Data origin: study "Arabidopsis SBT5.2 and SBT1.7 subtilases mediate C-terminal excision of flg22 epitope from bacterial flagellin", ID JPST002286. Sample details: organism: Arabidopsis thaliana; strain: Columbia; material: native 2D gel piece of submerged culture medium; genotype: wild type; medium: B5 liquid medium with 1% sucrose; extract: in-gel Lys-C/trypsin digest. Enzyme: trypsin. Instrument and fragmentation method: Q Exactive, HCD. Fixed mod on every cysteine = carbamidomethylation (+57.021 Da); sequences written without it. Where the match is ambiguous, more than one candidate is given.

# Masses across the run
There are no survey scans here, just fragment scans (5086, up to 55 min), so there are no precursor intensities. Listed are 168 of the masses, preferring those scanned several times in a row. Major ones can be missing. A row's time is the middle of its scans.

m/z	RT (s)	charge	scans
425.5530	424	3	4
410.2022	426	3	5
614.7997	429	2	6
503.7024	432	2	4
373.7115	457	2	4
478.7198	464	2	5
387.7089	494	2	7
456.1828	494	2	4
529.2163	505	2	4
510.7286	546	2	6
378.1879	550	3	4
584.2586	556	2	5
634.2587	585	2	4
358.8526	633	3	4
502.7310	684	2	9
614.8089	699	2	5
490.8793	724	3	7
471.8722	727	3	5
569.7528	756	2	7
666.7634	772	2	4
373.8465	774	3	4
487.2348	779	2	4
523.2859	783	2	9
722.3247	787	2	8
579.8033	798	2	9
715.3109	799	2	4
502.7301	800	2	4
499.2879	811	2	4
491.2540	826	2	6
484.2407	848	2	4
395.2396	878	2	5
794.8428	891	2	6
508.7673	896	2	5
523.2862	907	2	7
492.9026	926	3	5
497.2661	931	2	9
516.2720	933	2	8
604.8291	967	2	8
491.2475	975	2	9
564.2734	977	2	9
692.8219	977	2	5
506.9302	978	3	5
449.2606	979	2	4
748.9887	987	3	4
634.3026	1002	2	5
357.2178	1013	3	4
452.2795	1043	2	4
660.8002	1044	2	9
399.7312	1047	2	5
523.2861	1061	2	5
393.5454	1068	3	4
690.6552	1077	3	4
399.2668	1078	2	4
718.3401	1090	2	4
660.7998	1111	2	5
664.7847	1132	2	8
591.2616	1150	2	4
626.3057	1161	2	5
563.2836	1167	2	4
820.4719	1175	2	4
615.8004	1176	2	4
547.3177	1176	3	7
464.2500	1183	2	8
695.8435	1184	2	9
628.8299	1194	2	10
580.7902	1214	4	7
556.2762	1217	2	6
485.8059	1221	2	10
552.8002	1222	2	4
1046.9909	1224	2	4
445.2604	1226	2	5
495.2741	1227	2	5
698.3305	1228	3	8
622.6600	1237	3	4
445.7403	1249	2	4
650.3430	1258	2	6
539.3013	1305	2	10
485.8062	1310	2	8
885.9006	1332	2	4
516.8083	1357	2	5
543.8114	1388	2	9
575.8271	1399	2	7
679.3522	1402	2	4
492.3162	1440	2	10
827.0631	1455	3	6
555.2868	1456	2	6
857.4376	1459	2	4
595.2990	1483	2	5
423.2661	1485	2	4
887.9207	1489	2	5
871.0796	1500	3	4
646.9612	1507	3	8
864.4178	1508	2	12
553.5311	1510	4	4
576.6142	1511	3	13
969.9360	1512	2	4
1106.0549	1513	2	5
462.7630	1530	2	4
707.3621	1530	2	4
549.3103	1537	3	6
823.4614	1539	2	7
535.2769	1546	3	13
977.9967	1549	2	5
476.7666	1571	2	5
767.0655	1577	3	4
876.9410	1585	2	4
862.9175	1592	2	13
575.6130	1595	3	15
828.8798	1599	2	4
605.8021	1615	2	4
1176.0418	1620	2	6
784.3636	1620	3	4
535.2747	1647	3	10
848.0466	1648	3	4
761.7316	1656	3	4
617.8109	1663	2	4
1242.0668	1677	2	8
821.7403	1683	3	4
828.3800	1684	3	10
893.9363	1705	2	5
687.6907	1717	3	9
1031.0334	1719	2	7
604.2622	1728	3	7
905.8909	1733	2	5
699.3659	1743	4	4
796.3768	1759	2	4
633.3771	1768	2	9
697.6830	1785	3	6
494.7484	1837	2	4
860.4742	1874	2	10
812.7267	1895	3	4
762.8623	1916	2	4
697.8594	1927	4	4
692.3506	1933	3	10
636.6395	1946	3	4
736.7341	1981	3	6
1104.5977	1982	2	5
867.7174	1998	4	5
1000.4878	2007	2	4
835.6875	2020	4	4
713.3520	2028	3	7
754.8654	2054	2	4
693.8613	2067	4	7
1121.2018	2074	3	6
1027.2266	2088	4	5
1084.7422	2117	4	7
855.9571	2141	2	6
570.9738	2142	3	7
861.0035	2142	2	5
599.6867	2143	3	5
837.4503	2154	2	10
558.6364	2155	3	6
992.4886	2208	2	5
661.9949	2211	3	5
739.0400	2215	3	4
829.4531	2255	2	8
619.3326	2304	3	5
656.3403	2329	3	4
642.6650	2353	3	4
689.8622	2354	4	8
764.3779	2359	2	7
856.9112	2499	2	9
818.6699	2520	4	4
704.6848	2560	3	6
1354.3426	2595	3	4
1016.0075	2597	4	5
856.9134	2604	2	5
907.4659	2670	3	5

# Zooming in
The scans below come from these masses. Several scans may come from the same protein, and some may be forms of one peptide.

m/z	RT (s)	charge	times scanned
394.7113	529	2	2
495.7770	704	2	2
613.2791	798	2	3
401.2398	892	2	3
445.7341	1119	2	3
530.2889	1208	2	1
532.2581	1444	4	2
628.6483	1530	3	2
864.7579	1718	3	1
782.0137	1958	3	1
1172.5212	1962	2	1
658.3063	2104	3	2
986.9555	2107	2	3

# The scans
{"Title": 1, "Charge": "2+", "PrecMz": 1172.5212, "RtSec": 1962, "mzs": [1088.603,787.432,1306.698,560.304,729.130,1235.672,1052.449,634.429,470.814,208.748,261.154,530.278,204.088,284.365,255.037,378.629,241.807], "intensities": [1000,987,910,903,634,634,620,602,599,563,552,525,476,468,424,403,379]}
Identified fragments:
261.154 y2+
560.304 y5+
787.432 y8+
1088.603 y11+
1235.672 y12+
1306.698 y13+
Best match: DQGSCGSCWAFSTIGAVEGINK 90%
Source protein: Probable cysteine protease RD21B (RD21B, Q9FMH8, Arabidopsis thaliana)

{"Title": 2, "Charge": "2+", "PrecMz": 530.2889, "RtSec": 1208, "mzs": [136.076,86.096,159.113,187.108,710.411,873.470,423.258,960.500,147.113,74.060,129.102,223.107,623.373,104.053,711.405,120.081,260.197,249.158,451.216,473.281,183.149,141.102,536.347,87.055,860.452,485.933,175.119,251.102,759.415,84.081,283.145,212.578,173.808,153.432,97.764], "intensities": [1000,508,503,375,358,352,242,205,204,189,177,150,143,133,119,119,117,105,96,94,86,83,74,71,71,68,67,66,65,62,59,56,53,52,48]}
Identified fragments:
84.081 immonium K-NH3
86.096 immonium L/I
129.102 y1-H2O+
136.076 immonium Y
147.113 y1+
159.113 a2+
187.108 b2+
223.107 internal SY-CO
251.102 internal SY
260.197 y2+
423.258 y3+
451.216 internal YSSI
536.347 y4+
623.373 y5+
710.411 y6+
873.470 y7+
960.500 y8+
Best match: VSYSSIYLK 99%
Source protein: Non-specific lipid-transfer protein 10 (LTP10, Q9LZV9, Arabidopsis thaliana)

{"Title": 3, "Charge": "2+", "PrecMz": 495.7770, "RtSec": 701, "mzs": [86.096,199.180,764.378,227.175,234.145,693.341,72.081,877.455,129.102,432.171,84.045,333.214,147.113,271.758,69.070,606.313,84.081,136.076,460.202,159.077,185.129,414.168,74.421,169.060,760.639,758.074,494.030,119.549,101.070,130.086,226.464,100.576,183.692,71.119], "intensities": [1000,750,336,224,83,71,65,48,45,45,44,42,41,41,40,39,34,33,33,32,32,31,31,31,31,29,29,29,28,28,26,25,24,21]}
Identified fragments:
72.081 immonium V
84.081 immonium K-NH3
86.096 immonium L/I
129.102 y1-H2O+
130.086 y1-NH3+
147.113 y1+
159.077 internal AS
185.129 internal IA
199.180 a2+
227.175 b2+
234.145 y2+
333.214 y3+
606.313 y6+
693.341 y7+
764.378 y8+
877.455 y9+
Best match: IIASASDVSK 99%
Source protein: Alpha-L-arabinofuranosidase 1 (ASD1, Q9SG80, Arabidopsis thaliana)

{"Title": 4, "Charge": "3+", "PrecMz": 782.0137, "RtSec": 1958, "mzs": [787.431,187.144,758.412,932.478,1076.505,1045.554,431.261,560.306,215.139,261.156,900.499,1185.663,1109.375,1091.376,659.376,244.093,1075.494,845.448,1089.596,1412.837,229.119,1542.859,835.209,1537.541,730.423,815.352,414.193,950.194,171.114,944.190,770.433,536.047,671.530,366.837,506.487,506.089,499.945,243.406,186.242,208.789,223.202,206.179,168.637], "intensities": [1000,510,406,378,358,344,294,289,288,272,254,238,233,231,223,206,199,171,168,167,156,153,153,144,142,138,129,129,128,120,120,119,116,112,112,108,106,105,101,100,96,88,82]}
Same neutral mass as scan 1, at another charge and at about the same time. Shared peaks include scan 1's y2+, y5+ and y8+.
Identified fragments:
244.093 b2+
261.156 y2+
431.261 y4+
560.306 y5+
659.376 y6+
730.423 y7+
787.431 y8+
900.499 y9+
1091.376 b10-H2O+
1109.375 b10+
Best match: DQGSCGSCWAFSTIGAVEGINK 90%
Source protein: Probable cysteine protease RD21B (RD21B, Q9FMH8, Arabidopsis thaliana)

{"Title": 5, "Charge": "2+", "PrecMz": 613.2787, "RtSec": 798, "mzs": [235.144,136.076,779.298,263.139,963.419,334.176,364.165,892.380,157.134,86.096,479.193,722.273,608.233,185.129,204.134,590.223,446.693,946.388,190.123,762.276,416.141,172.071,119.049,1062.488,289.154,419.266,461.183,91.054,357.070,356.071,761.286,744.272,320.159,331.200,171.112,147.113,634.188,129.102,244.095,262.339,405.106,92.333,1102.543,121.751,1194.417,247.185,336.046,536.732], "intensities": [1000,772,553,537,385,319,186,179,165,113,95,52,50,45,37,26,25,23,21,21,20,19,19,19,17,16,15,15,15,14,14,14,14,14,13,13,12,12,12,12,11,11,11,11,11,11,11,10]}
Identified fragments:
86.096 immonium L/I
129.102 y1-H2O+
136.076 immonium Y
147.113 y1+
157.134 internal AI-CO
171.112 internal VA
172.071 internal GN
185.129 internal AI
204.134 y2+
235.144 a2+
244.095 internal NE
263.139 b2+
334.176 b3+
364.165 y3+
405.106 internal EDC
416.141 internal GNED
446.693 y8++
461.183 y4-H2O+
479.193 y4+
590.223 y5-H2O+
608.233 y5+
722.273 y6+
761.286 y7-H2O+
762.276 y7-NH3+
779.298 y7+
892.380 y8+
946.388 y9-NH3+
963.419 y9+
1062.488 y10+
Best match: YVAIGNEDCGK 99%
Source protein: Alpha-L-arabinofuranosidase 1 (ASD1, Q9SG80, Arabidopsis thaliana)

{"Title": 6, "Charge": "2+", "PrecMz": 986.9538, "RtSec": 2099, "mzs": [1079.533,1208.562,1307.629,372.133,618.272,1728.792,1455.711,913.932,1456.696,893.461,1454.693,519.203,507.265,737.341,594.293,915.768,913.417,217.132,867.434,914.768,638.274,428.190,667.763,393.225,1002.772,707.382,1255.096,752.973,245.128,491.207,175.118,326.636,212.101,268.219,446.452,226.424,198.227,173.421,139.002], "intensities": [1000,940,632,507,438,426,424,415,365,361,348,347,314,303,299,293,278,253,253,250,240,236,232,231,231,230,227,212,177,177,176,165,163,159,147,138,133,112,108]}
Identified fragments:
175.118 y1+
212.101 internal PGG
217.132 a2+
245.128 b2+
372.133 internal PGGC
393.225 y3+
491.207 a5+
507.265 y4+
519.203 b5+
594.293 y5+
618.272 internal PGGCFV
707.382 y6+
893.461 y7+
913.417 y16++
1079.533 y9+
1208.562 y10+
1307.629 y11+
1454.693 y12+
1728.792 y15+
Best match: FPGGCFVEGEWLSNAFR 99%
Source protein: Alpha-L-arabinofuranosidase 1 (ASD1, Q9SG80, Arabidopsis thaliana)

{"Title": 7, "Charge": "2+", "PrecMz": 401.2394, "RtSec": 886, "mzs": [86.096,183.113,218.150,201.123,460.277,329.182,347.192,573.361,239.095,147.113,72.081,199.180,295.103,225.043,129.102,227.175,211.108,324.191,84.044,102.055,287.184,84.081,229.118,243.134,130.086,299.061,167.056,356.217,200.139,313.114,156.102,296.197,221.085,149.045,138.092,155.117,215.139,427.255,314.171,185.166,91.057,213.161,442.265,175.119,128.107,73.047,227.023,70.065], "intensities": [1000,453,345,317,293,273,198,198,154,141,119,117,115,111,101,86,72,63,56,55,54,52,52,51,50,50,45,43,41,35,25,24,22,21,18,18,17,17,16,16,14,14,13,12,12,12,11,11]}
Identified fragments:
72.081 immonium V
84.044 immonium E-H2O
84.081 immonium K-NH3
86.096 immonium L/I
102.055 a1+
129.102 y1-H2O+
130.086 y1-NH3+
147.113 y1+
185.166 internal VL-CO
199.180 internal LL-CO
200.139 y2-H2O+
201.123 a2+
211.108 b2-H2O+
213.161 internal VL
215.139 internal LE-CO
218.150 y2+
227.175 internal LL
229.118 b2+
243.134 internal LE
287.184 y5++
314.171 internal LEA
324.191 b3-H2O+
329.182 y3-H2O+
347.192 y3+
356.217 internal LLE
427.255 internal LLEA
442.265 y4-H2O+
460.277 y4+
573.361 y5+
Best match: EVLLEAK 85%
Source protein: Alpha-L-arabinofuranosidase 1 (ASD1, Q9SG80, Arabidopsis thaliana) (or a close relative)

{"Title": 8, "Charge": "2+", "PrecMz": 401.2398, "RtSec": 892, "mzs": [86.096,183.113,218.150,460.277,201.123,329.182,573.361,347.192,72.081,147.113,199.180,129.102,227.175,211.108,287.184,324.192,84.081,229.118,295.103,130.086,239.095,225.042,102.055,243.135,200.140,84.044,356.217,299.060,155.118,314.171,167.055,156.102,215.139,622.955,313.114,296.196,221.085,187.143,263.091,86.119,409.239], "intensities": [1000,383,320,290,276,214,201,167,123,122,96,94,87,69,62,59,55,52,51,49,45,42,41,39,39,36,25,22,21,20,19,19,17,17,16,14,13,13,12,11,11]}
Same precursor as scan 7 and at about the same time. Shared peaks include scan 7's b2+, y1+, y2+, y3+, y4+, y5+ and y5++.
Identified fragments:
72.081 immonium V
84.044 immonium E-H2O
84.081 immonium K-NH3
86.096 immonium L/I
102.055 a1+
129.102 y1-H2O+
130.086 y1-NH3+
147.113 y1+
199.180 internal LL-CO
200.140 y2-H2O+
201.123 a2+
211.108 b2-H2O+
215.139 internal LE-CO
218.150 y2+
227.175 internal LL
229.118 b2+
243.135 internal LE
287.184 y5++
314.171 internal LEA
324.192 b3-H2O+
329.182 y3-H2O+
347.192 y3+
356.217 internal LLE
460.277 y4+
573.361 y5+
Best match: EVLLEAK 90%
Source protein: Alpha-L-arabinofuranosidase 1 (ASD1, Q9SG80, Arabidopsis thaliana) (or a close relative)

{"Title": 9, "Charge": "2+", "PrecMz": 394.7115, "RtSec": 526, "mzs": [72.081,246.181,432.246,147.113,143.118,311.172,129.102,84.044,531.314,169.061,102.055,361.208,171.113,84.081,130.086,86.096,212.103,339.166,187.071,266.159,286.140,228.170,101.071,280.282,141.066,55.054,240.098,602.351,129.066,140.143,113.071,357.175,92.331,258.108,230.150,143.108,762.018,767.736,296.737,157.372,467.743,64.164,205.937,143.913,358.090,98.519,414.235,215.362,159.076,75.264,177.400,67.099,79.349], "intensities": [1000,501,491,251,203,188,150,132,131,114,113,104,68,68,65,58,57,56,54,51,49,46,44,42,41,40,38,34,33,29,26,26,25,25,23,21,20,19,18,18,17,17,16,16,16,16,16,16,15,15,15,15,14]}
Identified fragments:
72.081 immonium V
84.044 immonium E-H2O
84.081 immonium K-NH3
101.071 internal GA-CO
102.055 a1+
129.066 internal GA
129.102 y1-H2O+
130.086 y1-NH3+
143.118 internal AV-CO
147.113 y1+
159.076 a2+
169.061 b2-H2O+
171.113 internal AV
187.071 b2+
228.170 y2-H2O+
240.098 b3-H2O+
246.181 y2+
258.108 b3+
266.159 y5++
286.140 internal VAD
339.166 b4-H2O+
357.175 b4+
361.208 y3+
414.235 y4-H2O+
432.246 y4+
531.314 y5+
602.351 y6+
Best match: EGAVADVK 99%
Source protein: Probable cysteine protease RD21B (RD21B, Q9FMH8, Arabidopsis thaliana)

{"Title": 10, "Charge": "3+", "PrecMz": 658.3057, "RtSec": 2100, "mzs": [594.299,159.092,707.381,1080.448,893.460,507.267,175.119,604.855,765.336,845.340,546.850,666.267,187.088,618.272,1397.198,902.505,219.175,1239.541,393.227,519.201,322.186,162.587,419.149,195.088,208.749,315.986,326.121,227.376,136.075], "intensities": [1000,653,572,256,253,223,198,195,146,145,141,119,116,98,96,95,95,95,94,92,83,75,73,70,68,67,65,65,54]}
Same neutral mass as scan 6, in a different charge state and at about the same time. Recurring here: that scan's b5+, y1+, y3+, y4+, y5+, y6+ and y7+.
Identified fragments:
159.092 immonium W
175.119 y1+
322.186 y2+
393.227 y3+
507.267 y4+
519.201 b5+
594.299 y5+
618.272 internal PGGCFV
666.267 b6+
707.381 y6+
765.336 b7+
893.460 y7+
1080.448 b10+
Best match: FPGGCFVEGEWLSNAFR 99%
Source protein: Alpha-L-arabinofuranosidase 1 (ASD1, Q9SG80, Arabidopsis thaliana)

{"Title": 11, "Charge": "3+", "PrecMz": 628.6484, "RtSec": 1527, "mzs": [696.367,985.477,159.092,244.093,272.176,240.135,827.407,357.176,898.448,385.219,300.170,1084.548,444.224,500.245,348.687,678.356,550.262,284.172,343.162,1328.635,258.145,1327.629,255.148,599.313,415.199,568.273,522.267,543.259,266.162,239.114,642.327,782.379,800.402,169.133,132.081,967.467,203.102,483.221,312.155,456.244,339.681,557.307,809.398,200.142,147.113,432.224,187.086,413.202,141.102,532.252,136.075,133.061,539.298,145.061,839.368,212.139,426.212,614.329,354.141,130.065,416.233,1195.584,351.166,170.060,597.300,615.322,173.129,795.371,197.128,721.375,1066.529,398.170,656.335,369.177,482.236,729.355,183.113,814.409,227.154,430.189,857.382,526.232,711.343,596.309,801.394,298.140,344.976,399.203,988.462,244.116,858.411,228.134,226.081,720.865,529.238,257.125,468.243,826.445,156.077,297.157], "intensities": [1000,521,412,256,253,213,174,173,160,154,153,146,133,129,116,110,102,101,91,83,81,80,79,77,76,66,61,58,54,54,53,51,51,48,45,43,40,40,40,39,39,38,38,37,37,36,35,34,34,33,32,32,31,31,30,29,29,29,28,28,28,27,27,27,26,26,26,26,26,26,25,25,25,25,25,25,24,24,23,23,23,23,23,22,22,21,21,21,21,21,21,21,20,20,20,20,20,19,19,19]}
Identified fragments:
145.061 b2+
147.113 y1+
159.092 immonium W
169.133 internal PV-CO
197.128 internal PV
228.134 internal QV
239.114 internal TH
240.135 b3-H2O+
244.093 internal DQ
258.145 b3+
266.162 y2-H2O+
272.176 internal IW-CO
284.172 y2+
300.170 internal IW
312.155 internal PVD
339.681 y6-H2O++
343.162 internal DQV
348.687 y6++
354.141 internal DTH
357.176 internal IDQ
385.219 y3+
399.203 internal AMPV
413.202 internal PVDT
415.199 internal WID
426.212 b4-H2O+
444.224 b4+
456.244 internal IDQV
482.236 y4-H2O+
483.221 y4-NH3+
500.245 y4+
539.298 b5-H2O+
543.259 internal WIDQ
550.262 internal PVDTH
557.307 b5+
599.313 y5+
678.356 y6-H2O+
696.367 y6+
720.865 y13++
782.379 b7-H2O+
809.398 y7-H2O+
827.407 y7+
898.448 y8+
967.467 y9-H2O+
985.477 y9+
1066.529 y10-H2O+
1084.548 y10+
1195.584 y11-NH3+
1327.629 y12+
1328.635 y12+ 13C
Best match: GSIWIDQVSAMPVDTHK 99%
Source protein: Alpha-L-arabinofuranosidase 1 (ASD1, Q9SG80, Arabidopsis thaliana)

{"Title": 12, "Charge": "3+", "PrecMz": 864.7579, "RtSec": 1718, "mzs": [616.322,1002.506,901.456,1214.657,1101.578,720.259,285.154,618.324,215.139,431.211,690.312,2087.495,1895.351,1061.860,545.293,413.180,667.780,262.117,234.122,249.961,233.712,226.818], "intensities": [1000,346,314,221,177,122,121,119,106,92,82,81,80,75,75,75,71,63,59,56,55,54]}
Identified fragments:
234.122 internal NF-CO
262.117 internal NF
285.154 b3+
616.322 y5+
901.456 y8+
1002.506 y9+
1101.578 y10+
1214.657 y11+
Best match: AVNFGANSENM(ox)QVLVTGLDPNVMR 90%
Source protein: Alpha-L-arabinofuranosidase 1 (ASD1, Q9SG80, Arabidopsis thaliana)

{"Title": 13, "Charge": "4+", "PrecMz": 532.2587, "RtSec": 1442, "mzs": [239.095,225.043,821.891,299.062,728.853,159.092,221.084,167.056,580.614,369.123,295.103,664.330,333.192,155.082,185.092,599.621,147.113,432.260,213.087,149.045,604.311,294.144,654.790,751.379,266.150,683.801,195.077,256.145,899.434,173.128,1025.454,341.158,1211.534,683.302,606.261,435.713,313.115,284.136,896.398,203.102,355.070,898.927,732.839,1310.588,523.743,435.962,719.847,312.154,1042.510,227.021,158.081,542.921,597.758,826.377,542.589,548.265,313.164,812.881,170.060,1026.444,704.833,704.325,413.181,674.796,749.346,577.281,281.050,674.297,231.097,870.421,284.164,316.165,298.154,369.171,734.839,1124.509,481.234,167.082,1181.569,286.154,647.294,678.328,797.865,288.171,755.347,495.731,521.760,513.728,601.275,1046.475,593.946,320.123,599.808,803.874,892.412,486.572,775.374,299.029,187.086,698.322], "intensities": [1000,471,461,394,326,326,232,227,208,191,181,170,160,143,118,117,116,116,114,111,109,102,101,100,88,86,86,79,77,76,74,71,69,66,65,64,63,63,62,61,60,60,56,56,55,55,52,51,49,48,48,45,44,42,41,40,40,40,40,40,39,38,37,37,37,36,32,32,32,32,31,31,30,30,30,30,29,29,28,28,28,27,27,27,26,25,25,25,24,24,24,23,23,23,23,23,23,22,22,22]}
Identified fragments:
147.113 y1+
159.092 immonium W
203.102 a2+
213.087 b2-H2O+
231.097 b2+
294.144 y5-NH3++
312.154 b3-H2O+
316.165 y2-NH3+
320.123 internal FGD
333.192 y2+
341.158 internal GPW
413.181 internal PWE
432.260 y3+
435.713 y7-H2O++
521.760 y9++
548.265 y13+++
580.614 y14+++
599.621 y15+++
599.808 y10++
601.275 internal WEER
604.311 y5+
664.330 y11++
698.322 internal PWEER
719.847 y12-H2O++
728.853 y12++
751.379 y6+
812.881 y13-H2O++
821.891 y13++
870.421 y14++
898.927 y15++
899.434 y15++ 13C
1042.510 y9+
1181.569 b10+
Best match: ETVGPWEERPGHFGDVWK 99%
Source protein: Alpha-L-arabinofuranosidase 1 (ASD1, Q9SG80, Arabidopsis thaliana)

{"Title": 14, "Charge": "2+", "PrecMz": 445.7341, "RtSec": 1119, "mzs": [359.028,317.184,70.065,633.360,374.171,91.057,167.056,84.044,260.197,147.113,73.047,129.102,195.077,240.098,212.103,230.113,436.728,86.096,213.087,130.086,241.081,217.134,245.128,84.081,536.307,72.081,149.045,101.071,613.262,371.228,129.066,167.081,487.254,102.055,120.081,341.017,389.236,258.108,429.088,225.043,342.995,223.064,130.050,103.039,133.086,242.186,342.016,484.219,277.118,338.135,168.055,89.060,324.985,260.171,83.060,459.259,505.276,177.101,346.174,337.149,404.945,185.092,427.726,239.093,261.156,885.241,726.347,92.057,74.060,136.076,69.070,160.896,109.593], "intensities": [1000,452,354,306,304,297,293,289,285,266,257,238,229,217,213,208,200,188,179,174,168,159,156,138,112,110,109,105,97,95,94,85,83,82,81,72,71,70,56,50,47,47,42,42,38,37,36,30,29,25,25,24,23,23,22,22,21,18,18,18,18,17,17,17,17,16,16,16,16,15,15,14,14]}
Identified fragments:
70.065 immonium P
84.044 immonium E-H2O
84.081 immonium K-NH3
86.096 immonium L/I
101.071 a1+
102.055 immonium E
120.081 immonium F
129.102 y1-H2O+
130.086 y1-NH3+
147.113 y1+
217.134 internal PF-CO
230.113 a2+
240.098 b2-H2O+
241.081 b2-NH3+
242.186 y2-H2O+
245.128 internal PF
258.108 b2+
260.197 y2+
277.118 internal FE
317.184 y5++
337.149 b3-H2O+
338.135 b3-NH3+
371.228 y3-H2O+
374.171 internal EPF
389.236 y3+
436.728 p-H2O++
484.219 b4-H2O+
487.254 internal PFEL
536.307 y4+
613.262 b5-H2O+
633.360 y5+
726.347 b6-H2O+
Best match: QEPFELK 99%
Source protein: Alpha-L-arabinofuranosidase 1 (ASD1, Q9SG80, Arabidopsis thaliana)

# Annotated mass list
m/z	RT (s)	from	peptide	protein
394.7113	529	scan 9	EGAVADVK	RD21B
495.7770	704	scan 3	IIASASDVSK	ASD1
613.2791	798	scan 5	YVAIGNEDCGK	ASD1
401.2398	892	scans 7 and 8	EVLLEAK	ASD1 (or a close relative)
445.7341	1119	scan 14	QEPFELK	ASD1
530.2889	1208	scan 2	VSYSSIYLK	LTP10
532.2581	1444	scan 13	ETVGPWEERPGHFGDVWK	ASD1
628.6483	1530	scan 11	GSIWIDQVSAMPVDTHK	ASD1
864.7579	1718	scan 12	AVNFGANSENM(ox)QVLVTGLDPNVMR	ASD1
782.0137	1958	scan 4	DQGSCGSCWAFSTIGAVEGINK	RD21B
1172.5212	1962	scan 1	DQGSCGSCWAFSTIGAVEGINK	RD21B
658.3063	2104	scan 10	FPGGCFVEGEWLSNAFR	ASD1
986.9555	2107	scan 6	FPGGCFVEGEWLSNAFR	ASD1

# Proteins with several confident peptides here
- Scans 1, 4 and 9: 2 peptides of Probable cysteine protease RD21B (RD21B, Q9FMH8, Arabidopsis thaliana). These scans cover residues 147-176 of its 463 residues.
- Scans 3, 5, 6, 7, 8, 10, 11, 12, 13 and 14: 8 peptides of Alpha-L-arabinofuranosidase 1 (ASD1, Q9SG80, Arabidopsis thaliana). These scans cover residues 191-200, 205-211, 227-243, 265-281, 284-301, 375-392 and 578-601 of its 678 residues. 1 of the peptides could also come from a close relative.